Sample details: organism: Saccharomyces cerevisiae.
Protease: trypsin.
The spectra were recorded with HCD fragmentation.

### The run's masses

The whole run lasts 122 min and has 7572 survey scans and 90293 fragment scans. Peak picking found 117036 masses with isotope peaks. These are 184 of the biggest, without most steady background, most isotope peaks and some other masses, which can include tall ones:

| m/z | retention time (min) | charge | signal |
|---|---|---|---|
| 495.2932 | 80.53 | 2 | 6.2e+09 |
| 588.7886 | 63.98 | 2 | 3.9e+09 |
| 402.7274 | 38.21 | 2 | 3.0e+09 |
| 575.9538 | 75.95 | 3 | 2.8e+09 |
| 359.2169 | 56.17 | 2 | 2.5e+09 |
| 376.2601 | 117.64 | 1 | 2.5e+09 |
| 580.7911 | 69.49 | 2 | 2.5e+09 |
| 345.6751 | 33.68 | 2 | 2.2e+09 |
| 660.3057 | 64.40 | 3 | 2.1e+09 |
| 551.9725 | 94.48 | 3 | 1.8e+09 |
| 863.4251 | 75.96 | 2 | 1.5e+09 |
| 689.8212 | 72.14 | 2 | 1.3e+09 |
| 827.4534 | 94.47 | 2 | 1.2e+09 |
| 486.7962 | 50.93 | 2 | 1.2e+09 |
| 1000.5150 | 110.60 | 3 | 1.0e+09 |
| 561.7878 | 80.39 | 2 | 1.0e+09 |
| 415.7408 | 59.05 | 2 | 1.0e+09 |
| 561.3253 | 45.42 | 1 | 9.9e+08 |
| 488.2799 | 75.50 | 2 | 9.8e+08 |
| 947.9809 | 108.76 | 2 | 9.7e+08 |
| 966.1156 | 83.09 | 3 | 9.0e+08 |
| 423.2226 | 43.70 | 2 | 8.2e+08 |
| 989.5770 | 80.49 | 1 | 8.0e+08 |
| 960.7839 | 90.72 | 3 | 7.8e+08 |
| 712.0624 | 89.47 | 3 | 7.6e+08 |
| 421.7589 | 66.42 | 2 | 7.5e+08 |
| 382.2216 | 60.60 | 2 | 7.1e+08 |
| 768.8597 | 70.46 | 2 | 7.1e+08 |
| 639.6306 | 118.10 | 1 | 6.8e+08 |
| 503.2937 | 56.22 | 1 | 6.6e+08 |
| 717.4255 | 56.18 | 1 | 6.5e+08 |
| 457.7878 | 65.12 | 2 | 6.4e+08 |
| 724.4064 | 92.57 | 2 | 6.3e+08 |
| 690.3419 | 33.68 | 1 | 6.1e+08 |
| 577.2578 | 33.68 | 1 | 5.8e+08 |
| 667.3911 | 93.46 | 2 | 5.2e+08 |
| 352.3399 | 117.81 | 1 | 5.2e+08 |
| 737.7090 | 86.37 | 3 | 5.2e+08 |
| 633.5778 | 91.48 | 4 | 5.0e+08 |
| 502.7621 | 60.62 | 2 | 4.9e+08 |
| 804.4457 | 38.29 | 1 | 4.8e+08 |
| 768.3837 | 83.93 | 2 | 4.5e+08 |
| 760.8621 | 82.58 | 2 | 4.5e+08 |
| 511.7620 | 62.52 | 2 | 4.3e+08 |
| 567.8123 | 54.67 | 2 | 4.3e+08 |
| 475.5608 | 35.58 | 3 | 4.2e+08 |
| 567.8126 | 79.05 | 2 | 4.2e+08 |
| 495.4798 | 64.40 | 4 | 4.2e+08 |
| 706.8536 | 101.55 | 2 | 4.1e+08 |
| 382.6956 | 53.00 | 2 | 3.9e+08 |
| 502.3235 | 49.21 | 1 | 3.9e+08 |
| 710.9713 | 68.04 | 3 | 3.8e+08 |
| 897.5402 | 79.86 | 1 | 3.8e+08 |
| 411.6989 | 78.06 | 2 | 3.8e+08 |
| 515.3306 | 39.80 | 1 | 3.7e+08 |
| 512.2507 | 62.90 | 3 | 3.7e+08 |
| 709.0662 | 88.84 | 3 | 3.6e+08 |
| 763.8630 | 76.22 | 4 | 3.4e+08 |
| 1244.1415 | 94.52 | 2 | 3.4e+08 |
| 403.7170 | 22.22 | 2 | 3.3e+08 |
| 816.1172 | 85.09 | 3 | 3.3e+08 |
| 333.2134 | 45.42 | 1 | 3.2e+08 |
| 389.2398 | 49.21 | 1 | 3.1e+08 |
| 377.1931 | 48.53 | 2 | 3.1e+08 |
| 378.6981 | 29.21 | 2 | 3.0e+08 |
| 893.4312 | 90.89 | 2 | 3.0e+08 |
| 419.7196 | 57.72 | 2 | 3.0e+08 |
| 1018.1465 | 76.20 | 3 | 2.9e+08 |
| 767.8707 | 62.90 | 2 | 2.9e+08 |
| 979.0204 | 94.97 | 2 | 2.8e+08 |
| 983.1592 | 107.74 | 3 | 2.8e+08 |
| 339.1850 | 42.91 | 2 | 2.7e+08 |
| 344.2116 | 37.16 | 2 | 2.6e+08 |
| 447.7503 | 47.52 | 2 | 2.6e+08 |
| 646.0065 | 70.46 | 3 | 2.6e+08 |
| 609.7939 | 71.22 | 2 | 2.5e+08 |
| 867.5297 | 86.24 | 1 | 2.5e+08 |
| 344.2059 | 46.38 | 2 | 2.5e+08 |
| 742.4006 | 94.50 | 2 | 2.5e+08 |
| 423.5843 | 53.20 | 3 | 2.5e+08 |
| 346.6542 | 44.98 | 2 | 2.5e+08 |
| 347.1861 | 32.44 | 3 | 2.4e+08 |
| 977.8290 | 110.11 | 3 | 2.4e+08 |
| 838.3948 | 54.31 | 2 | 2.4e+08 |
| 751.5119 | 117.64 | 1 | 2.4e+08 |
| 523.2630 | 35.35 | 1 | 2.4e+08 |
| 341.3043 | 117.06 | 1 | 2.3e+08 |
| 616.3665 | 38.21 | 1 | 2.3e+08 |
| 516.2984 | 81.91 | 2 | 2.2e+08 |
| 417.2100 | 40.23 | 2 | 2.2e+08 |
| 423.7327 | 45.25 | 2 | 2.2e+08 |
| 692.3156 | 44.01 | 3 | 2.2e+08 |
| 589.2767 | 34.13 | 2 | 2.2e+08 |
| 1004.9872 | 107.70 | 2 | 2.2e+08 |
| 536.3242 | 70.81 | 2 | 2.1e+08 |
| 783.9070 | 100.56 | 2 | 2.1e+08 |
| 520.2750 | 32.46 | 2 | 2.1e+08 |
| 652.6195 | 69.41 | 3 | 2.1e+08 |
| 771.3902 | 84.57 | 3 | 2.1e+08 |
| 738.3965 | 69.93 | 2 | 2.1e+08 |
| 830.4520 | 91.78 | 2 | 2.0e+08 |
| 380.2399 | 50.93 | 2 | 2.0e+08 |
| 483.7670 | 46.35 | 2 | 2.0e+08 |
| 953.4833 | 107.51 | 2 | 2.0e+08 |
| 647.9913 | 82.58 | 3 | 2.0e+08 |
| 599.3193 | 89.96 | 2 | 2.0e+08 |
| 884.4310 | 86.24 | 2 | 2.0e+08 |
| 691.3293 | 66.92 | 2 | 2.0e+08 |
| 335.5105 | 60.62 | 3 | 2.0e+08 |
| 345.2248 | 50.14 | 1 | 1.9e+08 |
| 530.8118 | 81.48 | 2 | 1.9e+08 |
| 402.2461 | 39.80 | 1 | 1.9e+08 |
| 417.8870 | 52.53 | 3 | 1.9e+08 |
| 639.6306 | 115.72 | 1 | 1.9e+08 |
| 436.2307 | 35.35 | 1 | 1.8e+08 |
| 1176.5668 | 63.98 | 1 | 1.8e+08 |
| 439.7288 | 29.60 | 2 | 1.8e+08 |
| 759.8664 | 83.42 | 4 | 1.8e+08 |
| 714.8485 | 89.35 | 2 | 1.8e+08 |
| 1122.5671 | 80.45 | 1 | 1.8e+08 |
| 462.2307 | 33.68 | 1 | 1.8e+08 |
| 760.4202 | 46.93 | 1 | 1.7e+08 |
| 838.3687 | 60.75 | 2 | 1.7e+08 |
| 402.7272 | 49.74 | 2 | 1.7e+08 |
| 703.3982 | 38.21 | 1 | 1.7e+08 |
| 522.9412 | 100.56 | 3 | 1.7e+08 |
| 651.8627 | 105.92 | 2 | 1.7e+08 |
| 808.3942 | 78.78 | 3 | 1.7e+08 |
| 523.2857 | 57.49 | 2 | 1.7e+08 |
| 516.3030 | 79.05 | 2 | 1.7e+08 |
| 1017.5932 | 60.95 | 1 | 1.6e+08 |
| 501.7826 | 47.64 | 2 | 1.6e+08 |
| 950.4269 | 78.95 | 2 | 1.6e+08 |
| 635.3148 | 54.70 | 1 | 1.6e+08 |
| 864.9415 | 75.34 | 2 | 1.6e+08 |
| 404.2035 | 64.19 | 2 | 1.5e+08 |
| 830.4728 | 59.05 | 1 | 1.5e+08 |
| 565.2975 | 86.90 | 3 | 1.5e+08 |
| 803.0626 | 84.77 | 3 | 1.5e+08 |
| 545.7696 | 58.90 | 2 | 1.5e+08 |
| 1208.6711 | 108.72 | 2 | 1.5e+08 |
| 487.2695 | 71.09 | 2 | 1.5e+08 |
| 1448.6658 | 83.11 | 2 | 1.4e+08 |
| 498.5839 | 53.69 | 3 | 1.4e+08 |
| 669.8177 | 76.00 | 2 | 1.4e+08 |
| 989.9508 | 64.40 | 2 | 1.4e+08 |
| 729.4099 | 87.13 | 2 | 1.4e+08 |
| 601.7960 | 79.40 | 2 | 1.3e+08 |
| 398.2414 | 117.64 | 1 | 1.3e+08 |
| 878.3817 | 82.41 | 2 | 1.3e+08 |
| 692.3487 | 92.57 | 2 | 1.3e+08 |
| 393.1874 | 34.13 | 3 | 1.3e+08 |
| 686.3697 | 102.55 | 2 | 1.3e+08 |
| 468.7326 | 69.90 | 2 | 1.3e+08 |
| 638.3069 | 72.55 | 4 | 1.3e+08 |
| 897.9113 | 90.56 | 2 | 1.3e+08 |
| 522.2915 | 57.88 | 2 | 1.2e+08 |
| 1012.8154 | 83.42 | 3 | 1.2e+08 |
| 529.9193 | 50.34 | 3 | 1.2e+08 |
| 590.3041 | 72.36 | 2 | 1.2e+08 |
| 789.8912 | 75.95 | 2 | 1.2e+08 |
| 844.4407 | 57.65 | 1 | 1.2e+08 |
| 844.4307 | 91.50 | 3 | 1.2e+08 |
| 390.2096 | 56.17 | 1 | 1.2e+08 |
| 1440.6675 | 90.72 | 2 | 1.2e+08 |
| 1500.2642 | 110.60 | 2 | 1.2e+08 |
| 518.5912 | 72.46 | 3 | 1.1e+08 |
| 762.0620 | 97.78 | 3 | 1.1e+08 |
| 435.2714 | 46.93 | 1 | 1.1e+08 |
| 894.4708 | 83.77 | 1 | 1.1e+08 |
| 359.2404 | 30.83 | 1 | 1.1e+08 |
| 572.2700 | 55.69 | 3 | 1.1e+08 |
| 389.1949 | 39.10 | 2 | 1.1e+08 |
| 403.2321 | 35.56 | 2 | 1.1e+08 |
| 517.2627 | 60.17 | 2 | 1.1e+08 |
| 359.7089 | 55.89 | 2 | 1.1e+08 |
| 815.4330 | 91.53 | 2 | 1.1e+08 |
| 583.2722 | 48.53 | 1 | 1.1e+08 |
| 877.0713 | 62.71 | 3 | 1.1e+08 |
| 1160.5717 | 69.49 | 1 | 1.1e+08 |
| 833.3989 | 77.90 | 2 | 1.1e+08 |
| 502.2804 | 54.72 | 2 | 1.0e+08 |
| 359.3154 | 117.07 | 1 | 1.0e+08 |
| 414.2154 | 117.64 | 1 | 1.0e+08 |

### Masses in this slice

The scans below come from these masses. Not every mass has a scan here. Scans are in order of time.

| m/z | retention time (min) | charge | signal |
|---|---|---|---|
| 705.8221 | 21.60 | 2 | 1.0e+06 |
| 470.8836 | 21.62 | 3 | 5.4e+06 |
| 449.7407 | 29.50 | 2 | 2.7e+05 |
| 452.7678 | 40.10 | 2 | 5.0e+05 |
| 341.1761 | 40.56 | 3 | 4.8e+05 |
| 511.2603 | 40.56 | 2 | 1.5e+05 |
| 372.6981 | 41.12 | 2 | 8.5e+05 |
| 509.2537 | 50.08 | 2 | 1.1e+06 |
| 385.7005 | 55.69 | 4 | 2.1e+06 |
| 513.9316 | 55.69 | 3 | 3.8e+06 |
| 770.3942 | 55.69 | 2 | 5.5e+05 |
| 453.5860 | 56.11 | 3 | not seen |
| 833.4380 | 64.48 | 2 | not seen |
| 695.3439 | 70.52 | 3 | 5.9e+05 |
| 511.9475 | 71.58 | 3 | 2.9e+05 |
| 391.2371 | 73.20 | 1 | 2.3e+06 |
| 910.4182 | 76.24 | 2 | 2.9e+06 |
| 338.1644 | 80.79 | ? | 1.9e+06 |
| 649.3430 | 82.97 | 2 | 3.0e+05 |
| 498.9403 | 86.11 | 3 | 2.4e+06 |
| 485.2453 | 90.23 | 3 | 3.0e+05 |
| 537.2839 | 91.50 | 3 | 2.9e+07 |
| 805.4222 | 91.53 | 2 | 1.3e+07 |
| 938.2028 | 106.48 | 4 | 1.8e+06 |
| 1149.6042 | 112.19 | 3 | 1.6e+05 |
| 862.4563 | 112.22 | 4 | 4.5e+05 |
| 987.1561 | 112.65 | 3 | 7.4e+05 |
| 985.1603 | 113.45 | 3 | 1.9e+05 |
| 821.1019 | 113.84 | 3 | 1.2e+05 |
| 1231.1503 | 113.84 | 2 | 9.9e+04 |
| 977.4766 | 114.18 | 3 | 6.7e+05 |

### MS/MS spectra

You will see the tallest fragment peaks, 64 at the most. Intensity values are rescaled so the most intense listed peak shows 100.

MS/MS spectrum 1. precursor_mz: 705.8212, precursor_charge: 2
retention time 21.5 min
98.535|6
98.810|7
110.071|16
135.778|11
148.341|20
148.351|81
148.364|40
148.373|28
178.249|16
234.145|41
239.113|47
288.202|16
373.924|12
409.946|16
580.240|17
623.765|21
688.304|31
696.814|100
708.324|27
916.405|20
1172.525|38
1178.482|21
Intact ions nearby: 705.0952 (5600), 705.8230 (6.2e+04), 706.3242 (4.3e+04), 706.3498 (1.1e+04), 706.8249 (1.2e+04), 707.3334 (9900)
ID: HTANAAHSSQGDSK
Assignment confidence: highly likely, 90%
Runners-up: none close
Explained peaks:
precursor-H2O 2+: 696.814
b2: 239.113
y2: 234.145
y12: 1172.525
y7: 708.324
b13-H2O 2+: 623.765
y9: 916.405
b12-H2O 2+: 580.240
imm(H): 110.071

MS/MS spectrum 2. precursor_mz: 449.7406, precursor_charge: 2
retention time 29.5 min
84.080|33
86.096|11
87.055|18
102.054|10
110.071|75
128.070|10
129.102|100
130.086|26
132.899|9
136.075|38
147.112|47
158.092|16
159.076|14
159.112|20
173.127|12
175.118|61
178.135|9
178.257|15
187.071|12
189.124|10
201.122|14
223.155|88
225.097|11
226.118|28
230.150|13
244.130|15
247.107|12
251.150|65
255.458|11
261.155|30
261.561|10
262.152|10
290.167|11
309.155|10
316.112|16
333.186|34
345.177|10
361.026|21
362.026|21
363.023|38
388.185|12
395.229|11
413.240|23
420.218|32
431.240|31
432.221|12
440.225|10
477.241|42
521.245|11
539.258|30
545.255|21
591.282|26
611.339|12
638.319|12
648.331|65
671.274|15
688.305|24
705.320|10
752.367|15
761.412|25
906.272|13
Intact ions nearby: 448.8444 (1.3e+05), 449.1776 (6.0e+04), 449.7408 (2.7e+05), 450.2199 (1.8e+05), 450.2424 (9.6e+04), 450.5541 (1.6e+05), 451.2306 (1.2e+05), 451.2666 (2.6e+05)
ID: HISSNVNK
Assignment confidence: highly likely, 95%
Runners-up: none close
Explained peaks:
y1-H2O: 129.102
a2: 223.155
imm(H): 110.071
b2: 251.150
y6: 648.331
y1: 147.112
imm(K-NH3): 84.080
b5: 539.258
y2: 261.155
y1-NH3: 130.086
y7: 761.412
imm(N): 87.055
y2-NH3: 244.130
b7: 752.367
internal SSNV: 388.185
b6: 638.319
imm(L/I): 86.096
b5-H2O: 521.245

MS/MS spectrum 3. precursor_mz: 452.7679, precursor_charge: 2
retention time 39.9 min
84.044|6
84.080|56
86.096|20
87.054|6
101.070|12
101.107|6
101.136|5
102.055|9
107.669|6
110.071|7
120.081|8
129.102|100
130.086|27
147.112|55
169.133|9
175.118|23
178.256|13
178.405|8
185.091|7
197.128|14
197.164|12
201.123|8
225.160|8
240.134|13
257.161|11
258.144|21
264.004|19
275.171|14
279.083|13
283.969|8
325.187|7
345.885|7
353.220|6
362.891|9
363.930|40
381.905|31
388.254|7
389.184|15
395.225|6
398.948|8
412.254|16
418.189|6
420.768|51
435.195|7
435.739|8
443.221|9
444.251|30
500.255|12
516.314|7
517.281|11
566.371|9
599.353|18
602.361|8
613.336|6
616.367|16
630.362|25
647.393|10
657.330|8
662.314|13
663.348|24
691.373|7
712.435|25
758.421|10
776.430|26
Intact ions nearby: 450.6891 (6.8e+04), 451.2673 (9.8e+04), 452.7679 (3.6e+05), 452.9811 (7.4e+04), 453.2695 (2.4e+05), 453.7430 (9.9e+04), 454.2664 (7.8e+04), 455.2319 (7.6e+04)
ID: KLM[+15.9949]QLQK
Assignment confidence: almost certain, 99%
Runners-up: none close
Explained peaks:
y1-H2O: 129.102
imm(K-NH3): 84.080
y1: 147.112
precursor-CH4SO 2+: 420.768
precursor-NH3 2+: 444.251
y1-NH3: 130.086
y6: 776.430
b5: 630.362
y6-CH4SO: 712.435
y5: 663.348
y2-NH3: 258.144
imm(L/I): 86.096
y5-CH4SO: 599.353
internal LM[+15.9949]Q: 389.184
y2: 275.171
b4-NH3: 500.255
imm(Q): 101.070
y2-H2O: 257.161
b4: 517.281
b6: 758.421
b2-NH3: 225.160
y4: 516.314
y3: 388.254
b5-NH3: 613.336
a1: 101.107
imm(Q-NH3): 84.044

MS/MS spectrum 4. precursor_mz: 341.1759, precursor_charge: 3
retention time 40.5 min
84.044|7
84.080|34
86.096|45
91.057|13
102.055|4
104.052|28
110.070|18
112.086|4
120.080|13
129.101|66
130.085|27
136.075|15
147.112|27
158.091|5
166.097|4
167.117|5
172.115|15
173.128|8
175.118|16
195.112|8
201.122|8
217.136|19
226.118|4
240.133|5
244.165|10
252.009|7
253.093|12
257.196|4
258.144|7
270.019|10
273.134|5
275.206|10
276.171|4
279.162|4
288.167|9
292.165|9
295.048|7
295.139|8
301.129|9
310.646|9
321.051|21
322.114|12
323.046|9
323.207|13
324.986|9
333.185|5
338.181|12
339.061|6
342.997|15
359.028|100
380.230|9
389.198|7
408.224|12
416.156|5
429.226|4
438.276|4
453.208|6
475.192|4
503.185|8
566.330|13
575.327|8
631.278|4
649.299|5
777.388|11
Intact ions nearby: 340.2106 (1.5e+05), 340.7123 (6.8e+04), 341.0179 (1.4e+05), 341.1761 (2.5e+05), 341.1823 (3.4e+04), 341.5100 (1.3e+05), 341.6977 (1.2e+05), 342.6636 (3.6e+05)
ID: MLSDHYKK
Assignment confidence: almost certain, 99%
Runners-up: none close
Explained peaks:
y1-H2O: 129.101
imm(L/I): 86.096
imm(K-NH3): 84.080
imm(M): 104.052
y1: 147.112
y1-NH3: 130.085
a2: 217.136
imm(H): 110.070
imm(Y): 136.075
y6: 777.388
y2: 275.206
y4 2+: 288.167
internal SDHY: 503.185
y4: 575.327
y6 2+: 389.198
internal LSDH: 453.208
internal DHY: 416.156
y2-H2O: 257.196

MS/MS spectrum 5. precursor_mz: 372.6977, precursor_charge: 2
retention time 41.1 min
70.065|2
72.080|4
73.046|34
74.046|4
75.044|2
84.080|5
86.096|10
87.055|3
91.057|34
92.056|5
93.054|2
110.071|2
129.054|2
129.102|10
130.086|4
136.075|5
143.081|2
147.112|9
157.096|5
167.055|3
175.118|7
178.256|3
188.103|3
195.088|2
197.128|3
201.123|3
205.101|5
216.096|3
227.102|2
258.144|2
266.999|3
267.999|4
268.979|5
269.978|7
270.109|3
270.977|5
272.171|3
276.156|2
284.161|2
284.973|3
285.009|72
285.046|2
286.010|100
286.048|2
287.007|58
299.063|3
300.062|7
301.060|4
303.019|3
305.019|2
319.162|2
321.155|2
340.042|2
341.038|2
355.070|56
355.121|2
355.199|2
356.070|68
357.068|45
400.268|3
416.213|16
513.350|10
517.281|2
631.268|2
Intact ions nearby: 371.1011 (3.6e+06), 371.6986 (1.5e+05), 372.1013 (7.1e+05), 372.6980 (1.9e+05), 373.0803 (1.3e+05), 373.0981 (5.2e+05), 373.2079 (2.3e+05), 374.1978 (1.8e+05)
ID: NTIPGDK
Assignment confidence: highly likely, 90%
Runners-up: none close
Explained peaks:
y4: 416.213
y1-H2O: 129.102
imm(L/I): 86.096
y1: 147.112
imm(K-NH3): 84.080
y1-NH3: 130.086
b2: 216.096
a1: 87.055
a2: 188.103
y3: 319.162
imm(P): 70.065

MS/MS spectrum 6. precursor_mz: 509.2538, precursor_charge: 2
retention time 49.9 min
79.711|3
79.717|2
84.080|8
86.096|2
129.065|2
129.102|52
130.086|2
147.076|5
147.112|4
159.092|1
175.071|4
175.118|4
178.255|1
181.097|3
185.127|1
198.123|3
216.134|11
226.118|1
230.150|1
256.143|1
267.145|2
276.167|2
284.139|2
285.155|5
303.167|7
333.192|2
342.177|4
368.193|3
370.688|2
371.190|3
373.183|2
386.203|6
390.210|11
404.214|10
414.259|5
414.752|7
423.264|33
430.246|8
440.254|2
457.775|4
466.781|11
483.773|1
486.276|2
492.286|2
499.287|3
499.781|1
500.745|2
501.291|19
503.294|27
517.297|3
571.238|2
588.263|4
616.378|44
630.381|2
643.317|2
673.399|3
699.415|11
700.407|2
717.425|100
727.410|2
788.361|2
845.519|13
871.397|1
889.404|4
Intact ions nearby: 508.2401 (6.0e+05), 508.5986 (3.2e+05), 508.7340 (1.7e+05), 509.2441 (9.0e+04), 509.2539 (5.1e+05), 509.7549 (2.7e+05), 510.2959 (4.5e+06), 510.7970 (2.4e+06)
ID: KTENDPWK
Assignment confidence: highly likely, 90%
Runners-up: none close
Explained peaks:
y1-H2O: 129.102
y3: 430.246
imm(K-NH3): 84.080
y7: 889.404
b5: 588.263
y1: 147.112
precursor-NH3 2+: 500.745
y6: 788.361
y1-NH3: 130.086
b5-NH3: 571.238
y2: 333.192
imm(W): 159.092
b7: 871.397
b2: 230.150

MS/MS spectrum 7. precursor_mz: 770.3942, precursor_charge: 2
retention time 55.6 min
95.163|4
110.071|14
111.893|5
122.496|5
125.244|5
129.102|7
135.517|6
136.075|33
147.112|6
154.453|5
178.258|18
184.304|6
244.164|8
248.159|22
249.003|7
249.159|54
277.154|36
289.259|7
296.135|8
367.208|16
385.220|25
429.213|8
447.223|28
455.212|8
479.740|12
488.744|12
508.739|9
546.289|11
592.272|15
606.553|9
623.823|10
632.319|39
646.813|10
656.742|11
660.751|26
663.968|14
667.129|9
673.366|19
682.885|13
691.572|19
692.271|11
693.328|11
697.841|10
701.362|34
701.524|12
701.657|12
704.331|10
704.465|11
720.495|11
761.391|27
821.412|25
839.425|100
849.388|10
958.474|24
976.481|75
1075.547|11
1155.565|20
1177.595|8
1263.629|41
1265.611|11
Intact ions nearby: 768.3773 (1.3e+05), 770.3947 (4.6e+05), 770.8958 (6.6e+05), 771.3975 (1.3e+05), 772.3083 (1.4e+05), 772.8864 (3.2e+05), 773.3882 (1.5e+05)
ID: YISTVHPEIDHTK
Assignment confidence: almost certain, 99%
Runners-up: none close
Explained peaks:
y7: 839.425
y8: 976.481
a2: 249.159
y11: 1263.629
y11 2+: 632.319
b2: 277.154
b6: 701.362
imm(Y): 136.075
b4-H2O: 447.223
precursor-H2O 2+: 761.391
y3: 385.220
y7-H2O: 821.412
y8-H2O: 958.474
y2: 248.159
b10: 1155.565
a6: 673.366
y3-H2O: 367.208
internal PEIDH: 592.272
imm(H): 110.071
y8-H2O 2+: 479.740
y8 2+: 488.744
b5-H2O: 546.289
y9: 1075.547
b11 2+: 646.813
internal PEID: 455.212
y1-H2O: 129.102
y1: 147.112

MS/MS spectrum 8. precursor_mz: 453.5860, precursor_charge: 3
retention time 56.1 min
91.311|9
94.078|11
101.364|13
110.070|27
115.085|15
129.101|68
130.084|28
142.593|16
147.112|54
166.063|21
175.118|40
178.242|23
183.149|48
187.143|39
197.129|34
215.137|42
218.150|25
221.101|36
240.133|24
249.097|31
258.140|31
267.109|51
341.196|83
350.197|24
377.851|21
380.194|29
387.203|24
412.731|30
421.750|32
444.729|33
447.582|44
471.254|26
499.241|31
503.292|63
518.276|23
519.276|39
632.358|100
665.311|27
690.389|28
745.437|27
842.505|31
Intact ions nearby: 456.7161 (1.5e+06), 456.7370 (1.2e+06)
ID: EHIHPIITEAAK
Assignment confidence: almost certain, 99%
Runners-up: none close
Explained peaks:
y6: 632.358
y1-H2O: 129.101
y1: 147.112
b2: 267.109
precursor-H2O 3+: 447.582
y5: 519.276
y8 2+: 421.750
y8: 842.505
b2-H2O: 249.097
b4-H2O: 499.241
b3: 380.194
y1-NH3: 130.084
imm(H): 110.070
y7: 745.437
y2: 218.150

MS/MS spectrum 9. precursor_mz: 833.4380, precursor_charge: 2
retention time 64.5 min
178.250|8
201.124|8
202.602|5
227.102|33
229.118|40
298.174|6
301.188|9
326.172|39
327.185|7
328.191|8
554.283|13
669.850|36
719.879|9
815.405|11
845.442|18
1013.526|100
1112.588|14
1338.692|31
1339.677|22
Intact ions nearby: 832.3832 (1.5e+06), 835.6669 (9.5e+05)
ID: VEVPEVPAPTKNEEK
Assignment confidence: highly likely, 90%
Runners-up: none close
Explained peaks:
y9: 1013.526
b2: 229.118
internal EVP: 326.172
y12 2+: 669.850
internal PE: 227.102
y12: 1338.692
y7: 845.442
y10: 1112.588
b5: 554.283
b3: 328.191
a2: 201.124

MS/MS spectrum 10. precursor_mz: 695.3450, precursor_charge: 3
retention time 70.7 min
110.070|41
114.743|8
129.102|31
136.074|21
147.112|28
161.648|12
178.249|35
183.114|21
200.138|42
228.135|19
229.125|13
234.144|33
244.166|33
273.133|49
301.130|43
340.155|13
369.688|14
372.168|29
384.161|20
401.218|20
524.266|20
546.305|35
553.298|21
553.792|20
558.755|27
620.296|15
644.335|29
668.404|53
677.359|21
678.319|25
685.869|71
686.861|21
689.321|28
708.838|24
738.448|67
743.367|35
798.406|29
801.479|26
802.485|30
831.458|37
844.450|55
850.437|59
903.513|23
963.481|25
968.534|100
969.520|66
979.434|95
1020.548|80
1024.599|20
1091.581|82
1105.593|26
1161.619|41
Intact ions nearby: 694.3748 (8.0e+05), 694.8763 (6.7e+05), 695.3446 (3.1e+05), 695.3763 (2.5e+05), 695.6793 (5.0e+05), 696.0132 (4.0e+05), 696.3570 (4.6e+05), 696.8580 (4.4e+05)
ID: RIIGLDYHHPDFEQESK
Assignment confidence: highly likely, 90%
Runners-up: none close
Explained peaks:
b8: 968.534
y8: 979.434
b6: 668.404
imm(H): 110.070
b7: 831.458
y2: 234.144
y1-H2O: 129.102
y1: 147.112
y9 2+: 558.755
b9: 1105.593
imm(Y): 136.074
b9 2+: 553.298
y5: 620.296

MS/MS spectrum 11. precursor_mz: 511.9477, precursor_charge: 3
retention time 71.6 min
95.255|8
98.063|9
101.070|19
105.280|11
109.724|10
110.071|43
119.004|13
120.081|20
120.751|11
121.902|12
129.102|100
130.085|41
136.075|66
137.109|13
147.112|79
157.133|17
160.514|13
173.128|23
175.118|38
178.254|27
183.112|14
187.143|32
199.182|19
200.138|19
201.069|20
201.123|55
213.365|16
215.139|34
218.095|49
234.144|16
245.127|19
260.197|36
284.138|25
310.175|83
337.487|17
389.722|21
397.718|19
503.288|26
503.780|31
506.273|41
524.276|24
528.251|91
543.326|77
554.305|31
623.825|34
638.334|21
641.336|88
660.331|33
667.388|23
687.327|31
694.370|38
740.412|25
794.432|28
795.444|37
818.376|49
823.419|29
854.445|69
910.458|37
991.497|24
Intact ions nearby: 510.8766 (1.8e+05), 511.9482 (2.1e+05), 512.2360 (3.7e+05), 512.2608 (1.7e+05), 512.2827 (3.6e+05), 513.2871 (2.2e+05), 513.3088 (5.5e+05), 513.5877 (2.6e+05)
ID: RADAGGLVNHPWLK
Assignment confidence: almost certain, 99%
Runners-up: none close
Explained peaks:
y1-H2O: 129.102
b6: 528.251
b7: 641.336
y1: 147.112
y4: 543.326
b9: 854.445
imm(H): 110.071
y1-NH3: 130.085
precursor-NH3 3+: 506.273
b13 2+: 694.370
y2: 260.197
y6: 794.432
b8: 740.412
b10: 991.497
y6 2+: 397.718

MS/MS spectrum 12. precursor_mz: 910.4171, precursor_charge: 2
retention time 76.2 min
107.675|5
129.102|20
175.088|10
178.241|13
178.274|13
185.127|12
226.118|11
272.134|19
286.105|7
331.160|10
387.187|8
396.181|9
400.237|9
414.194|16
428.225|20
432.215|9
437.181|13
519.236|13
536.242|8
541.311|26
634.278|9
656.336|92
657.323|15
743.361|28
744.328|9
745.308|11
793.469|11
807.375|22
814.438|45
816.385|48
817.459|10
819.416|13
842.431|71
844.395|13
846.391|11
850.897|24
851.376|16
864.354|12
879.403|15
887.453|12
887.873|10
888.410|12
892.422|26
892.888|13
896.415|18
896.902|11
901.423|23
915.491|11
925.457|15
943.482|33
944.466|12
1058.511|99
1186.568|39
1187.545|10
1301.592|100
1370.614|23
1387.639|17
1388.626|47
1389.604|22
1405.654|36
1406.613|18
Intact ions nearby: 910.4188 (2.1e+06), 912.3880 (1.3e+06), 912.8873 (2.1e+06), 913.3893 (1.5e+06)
ID: RDGVLDSVTDQDSKDS[-18.0106]T
Assignment confidence: about even, 50%
Runners-up: RDGVLDSVTDQDSKD[-18.0106]ST (less likely, 30%); RDGVLDSVTDQDSKDST[-18.0106] (less likely, 10%)
These differ only in where the modification sits.
Explained peaks (best match):
b12: 1301.592
b10: 1058.511
b6: 656.336
b8: 842.431
b15 2+: 816.385
b13: 1388.626
a8: 814.438
b11: 1186.568
b9: 943.482
b7: 743.361
b5: 541.311
b16 2+: 850.897
b13-H2O: 1370.614
precursor-H2O 2+: 901.423
b15-H2O 2+: 807.375
b4: 428.225
b2: 272.134
y4-H2O: 414.194
b9-H2O: 925.457
y5: 519.236
y7-NH3: 745.308
a9: 915.491
internal DSK: 331.160
y7-H2O: 744.328
y4: 432.215
y6: 634.278
y3-H2O: 286.105

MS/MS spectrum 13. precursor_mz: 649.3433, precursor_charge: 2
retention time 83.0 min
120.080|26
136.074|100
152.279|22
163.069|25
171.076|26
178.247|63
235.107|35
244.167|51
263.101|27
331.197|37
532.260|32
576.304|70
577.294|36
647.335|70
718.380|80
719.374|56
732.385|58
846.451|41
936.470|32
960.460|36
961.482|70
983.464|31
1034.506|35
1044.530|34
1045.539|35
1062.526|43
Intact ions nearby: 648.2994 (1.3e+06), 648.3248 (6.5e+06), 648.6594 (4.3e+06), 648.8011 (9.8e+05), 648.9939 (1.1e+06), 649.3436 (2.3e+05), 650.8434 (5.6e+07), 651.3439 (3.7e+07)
ID: SFFLLNLNDSK
Assignment confidence: less likely, 30%
Runners-up: none of these (more likely than not, 70%)
Explained peaks:
y5: 576.304
b2: 235.107
imm(F): 120.080

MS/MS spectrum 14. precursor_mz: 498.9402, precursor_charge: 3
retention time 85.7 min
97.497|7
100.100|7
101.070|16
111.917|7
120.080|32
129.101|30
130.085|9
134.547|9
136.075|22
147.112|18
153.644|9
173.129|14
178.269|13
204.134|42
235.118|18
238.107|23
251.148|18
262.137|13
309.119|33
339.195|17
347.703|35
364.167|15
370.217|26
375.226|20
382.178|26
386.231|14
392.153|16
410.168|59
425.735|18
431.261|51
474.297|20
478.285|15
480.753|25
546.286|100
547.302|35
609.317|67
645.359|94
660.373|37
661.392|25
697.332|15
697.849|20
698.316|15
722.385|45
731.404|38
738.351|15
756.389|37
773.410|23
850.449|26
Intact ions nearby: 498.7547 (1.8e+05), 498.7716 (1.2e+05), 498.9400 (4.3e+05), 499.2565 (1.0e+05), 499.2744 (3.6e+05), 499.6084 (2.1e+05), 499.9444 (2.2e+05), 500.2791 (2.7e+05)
ID: FPHLNIQVDGGLGK
Assignment confidence: almost certain, 99%
Runners-up: none close
Explained peaks:
y6: 546.286
y7: 645.359
b5: 609.317
y5: 431.261
b6: 722.385
y2: 204.134
y8-NH3: 756.389
imm(F): 120.080
y1-H2O: 129.101
b7: 850.449
y8: 773.410
b7 2+: 425.735
internal PH: 235.118
y1: 147.112
internal HL: 251.148
imm(Q): 101.070
y1-NH3: 130.085

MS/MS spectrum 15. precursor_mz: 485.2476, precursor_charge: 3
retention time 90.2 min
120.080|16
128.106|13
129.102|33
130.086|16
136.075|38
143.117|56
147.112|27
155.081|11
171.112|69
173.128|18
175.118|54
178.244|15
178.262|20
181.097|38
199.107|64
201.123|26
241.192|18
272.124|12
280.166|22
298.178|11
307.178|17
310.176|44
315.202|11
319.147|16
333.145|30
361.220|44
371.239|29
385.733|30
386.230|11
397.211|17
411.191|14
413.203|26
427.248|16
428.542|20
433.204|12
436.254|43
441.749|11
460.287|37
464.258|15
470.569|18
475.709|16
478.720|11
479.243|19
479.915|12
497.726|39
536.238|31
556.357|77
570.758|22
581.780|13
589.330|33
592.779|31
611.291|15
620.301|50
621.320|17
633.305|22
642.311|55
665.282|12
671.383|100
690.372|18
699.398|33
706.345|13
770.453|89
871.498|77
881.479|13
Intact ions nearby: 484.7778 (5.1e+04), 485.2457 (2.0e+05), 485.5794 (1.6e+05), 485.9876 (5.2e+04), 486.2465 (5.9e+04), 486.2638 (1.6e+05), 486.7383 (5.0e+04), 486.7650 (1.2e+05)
ID: GIVLDEVTEVSVR with a potassium ion in place of a proton (+37.956 Da) (unlocalised)
Assignment confidence: highly likely, 90%
Runners-up: none close
Explained peaks:
b2: 171.112
a2: 143.117
y11 2+: 642.311
y1: 175.118
y3: 361.220
y4: 460.287
y5: 589.330
y9 2+: 536.238
y10 2+: 592.779
y11-H2O 2+: 633.305
y11 3+: 428.542
precursor-H2O 3+: 479.243
y6: 690.372
b6: 665.282
y8 2+: 478.720

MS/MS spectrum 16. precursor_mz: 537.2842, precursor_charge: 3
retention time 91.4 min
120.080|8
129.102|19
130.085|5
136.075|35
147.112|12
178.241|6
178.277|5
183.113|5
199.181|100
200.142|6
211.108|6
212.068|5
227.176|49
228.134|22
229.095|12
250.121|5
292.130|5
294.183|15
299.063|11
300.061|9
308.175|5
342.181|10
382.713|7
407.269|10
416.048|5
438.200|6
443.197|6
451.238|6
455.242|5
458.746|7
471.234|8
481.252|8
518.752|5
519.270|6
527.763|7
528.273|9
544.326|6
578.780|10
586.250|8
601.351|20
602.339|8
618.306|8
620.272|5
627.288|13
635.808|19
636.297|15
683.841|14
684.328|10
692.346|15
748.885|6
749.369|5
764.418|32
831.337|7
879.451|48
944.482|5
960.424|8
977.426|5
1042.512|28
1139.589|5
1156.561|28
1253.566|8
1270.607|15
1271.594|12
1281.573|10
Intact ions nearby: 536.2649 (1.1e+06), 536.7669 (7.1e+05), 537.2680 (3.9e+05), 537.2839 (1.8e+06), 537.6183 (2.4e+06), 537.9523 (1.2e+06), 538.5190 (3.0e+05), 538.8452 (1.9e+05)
ID: ILLNNYDYGHLFK
Assignment confidence: almost certain, 99%
Runners-up: none close
Explained peaks:
a2: 199.181
b2: 227.176
y7: 879.451
imm(Y): 136.075
y6: 764.418
y8: 1042.512
y9: 1156.561
y5: 601.351
y10 2+: 635.808
y10: 1270.607
y2: 294.183
y11 2+: 692.346
y11-NH3 2+: 683.841
y10-NH3 2+: 627.288
y1: 147.112
internal NN: 229.095
y3: 407.269
internal LNN: 342.181
y9 2+: 578.780
imm(F): 120.080
y10-NH3: 1253.566
y6 2+: 382.713
y12 2+: 748.885
y4: 544.326
internal GHL: 308.175
y1-NH3: 130.085
internal GHLF: 455.242

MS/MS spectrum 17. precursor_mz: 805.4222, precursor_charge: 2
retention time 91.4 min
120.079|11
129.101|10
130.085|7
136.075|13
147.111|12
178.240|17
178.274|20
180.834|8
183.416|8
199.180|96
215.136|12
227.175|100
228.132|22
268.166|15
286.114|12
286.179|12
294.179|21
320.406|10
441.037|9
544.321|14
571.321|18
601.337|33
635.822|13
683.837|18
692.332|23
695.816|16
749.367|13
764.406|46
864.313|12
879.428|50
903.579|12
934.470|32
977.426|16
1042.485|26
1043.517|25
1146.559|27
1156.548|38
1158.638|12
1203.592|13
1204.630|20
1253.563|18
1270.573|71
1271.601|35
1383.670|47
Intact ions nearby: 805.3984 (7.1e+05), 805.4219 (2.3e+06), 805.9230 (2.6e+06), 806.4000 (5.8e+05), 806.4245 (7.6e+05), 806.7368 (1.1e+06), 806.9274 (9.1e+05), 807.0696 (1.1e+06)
The same neutral mass as scan 16, at another charge and at about the same time. Recurring here: that scan's b2, y1, y2, y4, y5, y6, y9 and y11 2+.
ID: ILLNNYDYGHLFK
Assignment confidence: almost certain, 99%
Runners-up: none close
Explained peaks:
b2: 227.175
a2: 199.180
y10: 1270.573
y7: 879.428
y11: 1383.670
y6: 764.406
y9: 1156.548
y5: 601.337
y8: 1042.485
y11 2+: 692.332
internal LN: 228.132
y2: 294.179
y11-NH3 2+: 683.837
y10-NH3: 1253.563
y4: 544.321
b10: 1203.592
imm(Y): 136.075
y1: 147.111
imm(F): 120.079
y1-H2O: 129.101
y1-NH3: 130.085

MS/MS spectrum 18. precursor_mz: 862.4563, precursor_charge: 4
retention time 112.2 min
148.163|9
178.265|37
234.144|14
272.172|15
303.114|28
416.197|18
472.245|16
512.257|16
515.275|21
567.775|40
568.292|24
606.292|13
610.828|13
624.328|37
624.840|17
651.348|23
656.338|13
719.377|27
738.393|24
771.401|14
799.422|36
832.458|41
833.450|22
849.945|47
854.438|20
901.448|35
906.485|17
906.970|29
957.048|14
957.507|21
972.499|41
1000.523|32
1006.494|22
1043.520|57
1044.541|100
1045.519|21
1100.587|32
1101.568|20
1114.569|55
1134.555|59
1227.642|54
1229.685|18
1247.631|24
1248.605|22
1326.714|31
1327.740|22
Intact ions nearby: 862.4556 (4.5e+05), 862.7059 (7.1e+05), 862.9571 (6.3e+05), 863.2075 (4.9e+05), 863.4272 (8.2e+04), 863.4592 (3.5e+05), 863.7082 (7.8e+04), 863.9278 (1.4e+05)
ID: FTNKDIIC[+71.0371]QIISSTITGDVVLAAAYSHELPR
Assignment confidence: highly likely, 90%
Runners-up: none close
Explained peaks:
b9: 1134.555
y9: 1043.520
y10: 1114.569
y11: 1227.642
y16 2+: 849.945
y8: 972.499
b7: 832.458
b9 2+: 567.775
b10 2+: 624.328
y15 2+: 799.422
y7: 901.448
y21 2+: 1100.587
y19 2+: 1000.523
y12: 1326.714
internal C[+71.0371]Q: 303.114
b6: 719.377
b10: 1247.631
y6: 738.393
y5: 651.348
b8: 1006.494
b20-H2O 2+: 1101.568
internal IC[+71.0371]Q: 416.197
y17 2+: 906.485
y2: 272.172
b5: 606.292

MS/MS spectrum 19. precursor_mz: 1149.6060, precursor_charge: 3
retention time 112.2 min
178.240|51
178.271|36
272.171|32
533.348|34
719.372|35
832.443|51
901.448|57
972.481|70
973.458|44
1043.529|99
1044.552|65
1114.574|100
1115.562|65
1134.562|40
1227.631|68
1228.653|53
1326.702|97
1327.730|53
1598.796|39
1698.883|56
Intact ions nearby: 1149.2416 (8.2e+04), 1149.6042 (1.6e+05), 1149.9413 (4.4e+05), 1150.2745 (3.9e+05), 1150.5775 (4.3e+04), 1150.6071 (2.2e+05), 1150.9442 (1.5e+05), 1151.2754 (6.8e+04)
Same neutral mass as scan 18, in a different charge state and at about the same time. Recurring here: that scan's b9, y2, y7, y8, y9, y10, y11 and y12.
ID: FTNKDIIC[+71.0371]QIISSTITGDVVLAAAYSHELPR
Assignment confidence: highly likely, 90%
Runners-up: none close
Explained peaks:
y10: 1114.574
y9: 1043.529
y12: 1326.702
y8: 972.481
y11: 1227.631
y7: 901.448
y16: 1698.883
b7: 832.443
b9: 1134.562
b6: 719.372
y2: 272.171

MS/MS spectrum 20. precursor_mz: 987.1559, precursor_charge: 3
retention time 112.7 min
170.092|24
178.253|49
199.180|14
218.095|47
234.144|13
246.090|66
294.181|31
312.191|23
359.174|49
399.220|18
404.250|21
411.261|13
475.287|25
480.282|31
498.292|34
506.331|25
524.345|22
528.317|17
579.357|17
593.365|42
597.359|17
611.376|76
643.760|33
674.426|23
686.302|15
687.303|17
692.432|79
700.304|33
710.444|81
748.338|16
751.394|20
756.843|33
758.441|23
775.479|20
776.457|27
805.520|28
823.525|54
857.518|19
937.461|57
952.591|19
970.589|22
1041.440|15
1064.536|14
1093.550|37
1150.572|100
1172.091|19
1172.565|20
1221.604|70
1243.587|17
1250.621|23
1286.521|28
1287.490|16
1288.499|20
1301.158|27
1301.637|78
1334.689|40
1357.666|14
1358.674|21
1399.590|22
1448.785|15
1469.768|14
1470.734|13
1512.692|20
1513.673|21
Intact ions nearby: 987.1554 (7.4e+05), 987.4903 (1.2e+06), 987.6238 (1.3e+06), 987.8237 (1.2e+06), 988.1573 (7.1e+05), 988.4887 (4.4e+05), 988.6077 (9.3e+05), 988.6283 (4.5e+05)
ID: NMITGTSQADC[+71.0371]AILIIAGGVGEFEAGISK, carrying a sodium ion in place of a proton (+21.982 Da) at an undetermined site
Assignment confidence: about even, 40%
Runners-up: none of these (about even, 60%)
Explained peaks:
y12: 1150.572
y13: 1221.604
b2: 246.090
y9: 937.461
b3: 359.174
a2: 218.095
y14: 1334.689
y11: 1093.550
b12: 1286.521
y26 2+: 1301.158
y5: 475.287
y25 2+: 1250.621
b13: 1399.590
y4: 404.250
y7: 751.394
b14: 1512.692
b7-H2O: 687.303
y2: 234.144

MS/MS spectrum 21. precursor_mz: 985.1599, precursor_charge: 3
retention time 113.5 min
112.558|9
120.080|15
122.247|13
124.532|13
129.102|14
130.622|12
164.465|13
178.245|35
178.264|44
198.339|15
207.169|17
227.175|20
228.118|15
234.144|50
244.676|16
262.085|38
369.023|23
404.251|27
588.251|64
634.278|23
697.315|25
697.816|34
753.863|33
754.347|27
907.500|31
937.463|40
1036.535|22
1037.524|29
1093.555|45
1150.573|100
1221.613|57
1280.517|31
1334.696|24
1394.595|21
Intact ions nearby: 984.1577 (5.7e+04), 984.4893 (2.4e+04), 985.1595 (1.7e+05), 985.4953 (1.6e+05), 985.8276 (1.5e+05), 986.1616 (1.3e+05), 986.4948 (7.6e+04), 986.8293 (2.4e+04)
ID: NM[+15.9949]ITGTSQADC[+71.0371]AILIIAGGVGEFEAGISK
Assignment confidence: highly likely, 90%
Runners-up: none close
Explained peaks:
y12: 1150.573
y13: 1221.613
y2: 234.144
y11: 1093.555
y9: 937.463
b2: 262.085
b12: 1280.517
y4: 404.251
y14: 1334.696
b6: 634.278
y10: 1036.535
internal IL: 227.175
imm(F): 120.080
y1-H2O: 129.102

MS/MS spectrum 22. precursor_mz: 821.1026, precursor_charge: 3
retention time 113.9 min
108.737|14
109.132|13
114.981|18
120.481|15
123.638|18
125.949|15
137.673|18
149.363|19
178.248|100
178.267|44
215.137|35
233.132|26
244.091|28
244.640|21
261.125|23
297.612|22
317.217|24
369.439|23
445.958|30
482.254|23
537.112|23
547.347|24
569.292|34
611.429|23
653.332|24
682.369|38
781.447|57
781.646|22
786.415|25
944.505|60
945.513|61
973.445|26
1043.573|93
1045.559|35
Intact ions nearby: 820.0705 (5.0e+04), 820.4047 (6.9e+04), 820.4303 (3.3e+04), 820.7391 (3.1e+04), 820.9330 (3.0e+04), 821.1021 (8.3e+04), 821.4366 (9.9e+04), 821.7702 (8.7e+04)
ID: M[+15.9949]LSLLSELSSNNIVYVLSSFTK
Assignment confidence: highly likely, 90%
Runners-up: none close
Explained peaks:
y9: 1043.573
y8 13C: 945.513
y8: 944.505
y7: 781.447
y6: 682.369
y5: 569.292
a2: 233.132
b2: 261.125
y4: 482.254

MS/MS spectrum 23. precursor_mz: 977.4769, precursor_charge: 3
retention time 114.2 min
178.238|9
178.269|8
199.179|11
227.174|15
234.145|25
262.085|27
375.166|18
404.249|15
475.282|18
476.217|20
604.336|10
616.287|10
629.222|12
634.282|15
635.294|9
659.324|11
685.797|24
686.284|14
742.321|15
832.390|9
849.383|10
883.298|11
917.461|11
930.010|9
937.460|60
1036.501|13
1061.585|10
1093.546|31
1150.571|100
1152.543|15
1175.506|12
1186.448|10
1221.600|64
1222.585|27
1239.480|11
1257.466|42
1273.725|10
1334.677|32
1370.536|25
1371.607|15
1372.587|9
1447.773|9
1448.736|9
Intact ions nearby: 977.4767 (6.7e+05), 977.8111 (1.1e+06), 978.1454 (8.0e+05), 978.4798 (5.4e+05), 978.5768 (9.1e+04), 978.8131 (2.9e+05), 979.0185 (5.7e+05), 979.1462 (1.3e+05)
ID: NM[+15.9949]ITGTSQADC[+47.9847]AILIIAGGVGEFEAGISK
Assignment confidence: less likely, 35%
Runners-up: none of these (more likely than not, 65%)
Explained peaks:
y12: 1150.571
y13: 1221.600
y9: 937.460
b12: 1257.466
y14: 1334.677
y11: 1093.546
b2: 262.085
y2: 234.145
b13: 1370.536
b4: 476.217
y5: 475.282
b3: 375.166
b6: 634.282
internal IL: 227.174
y4: 404.249
b12-H2O: 1239.480
internal IL-CO: 199.179
b6-H2O: 616.287
b11: 1186.448
b8: 849.383
y6: 604.336
y15: 1447.773

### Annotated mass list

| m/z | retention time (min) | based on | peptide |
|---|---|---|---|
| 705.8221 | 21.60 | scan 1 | HTANAAHSSQGDSK |
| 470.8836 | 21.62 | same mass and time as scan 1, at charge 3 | HTANAAHSSQGDSK |
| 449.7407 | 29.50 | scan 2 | HISSNVNK |
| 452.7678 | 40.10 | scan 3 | KLM[+15.9949]QLQK |
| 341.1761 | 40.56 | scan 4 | MLSDHYKK |
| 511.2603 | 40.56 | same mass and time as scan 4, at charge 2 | MLSDHYKK |
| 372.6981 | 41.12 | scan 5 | NTIPGDK |
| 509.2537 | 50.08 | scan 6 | KTENDPWK |
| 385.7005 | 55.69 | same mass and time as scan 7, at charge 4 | YISTVHPEIDHTK |
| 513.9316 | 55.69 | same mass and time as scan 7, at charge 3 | YISTVHPEIDHTK |
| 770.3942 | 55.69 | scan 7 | YISTVHPEIDHTK |
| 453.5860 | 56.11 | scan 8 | EHIHPIITEAAK |
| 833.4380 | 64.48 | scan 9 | VEVPEVPAPTKNEEK |
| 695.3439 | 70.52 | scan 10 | RIIGLDYHHPDFEQESK |
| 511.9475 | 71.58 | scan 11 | RADAGGLVNHPWLK |
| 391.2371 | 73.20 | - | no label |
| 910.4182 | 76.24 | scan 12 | RDGVLDSVTDQDSKDS[-18.0106]T (site uncertain) |
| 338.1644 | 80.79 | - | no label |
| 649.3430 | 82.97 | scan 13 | SFFLLNLNDSK (only a guess) |
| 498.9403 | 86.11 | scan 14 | FPHLNIQVDGGLGK |
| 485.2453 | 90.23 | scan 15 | GIVLDEVTEVSVR with a potassium ion in place of a proton (+37.956 Da); the site is not settled |
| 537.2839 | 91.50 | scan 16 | ILLNNYDYGHLFK |
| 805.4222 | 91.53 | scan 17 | ILLNNYDYGHLFK |
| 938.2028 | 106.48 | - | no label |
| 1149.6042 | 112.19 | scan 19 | FTNKDIIC[+71.0371]QIISSTITGDVVLAAAYSHELPR |
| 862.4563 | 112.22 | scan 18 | FTNKDIIC[+71.0371]QIISSTITGDVVLAAAYSHELPR |
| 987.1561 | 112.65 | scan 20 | NMITGTSQADC[+71.0371]AILIIAGGVGEFEAGISK, carrying a sodium ion in place of a proton (+21.982 Da) at an undetermined site (only a guess) |
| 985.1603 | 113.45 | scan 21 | NM[+15.9949]ITGTSQADC[+71.0371]AILIIAGGVGEFEAGISK |
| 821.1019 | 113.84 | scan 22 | M[+15.9949]LSLLSELSSNNIVYVLSSFTK |
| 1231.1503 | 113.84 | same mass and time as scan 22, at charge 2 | M[+15.9949]LSLLSELSSNNIVYVLSSFTK |
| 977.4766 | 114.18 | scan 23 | NM[+15.9949]ITGTSQADC[+47.9847]AILIIAGGVGEFEAGISK (only a guess) |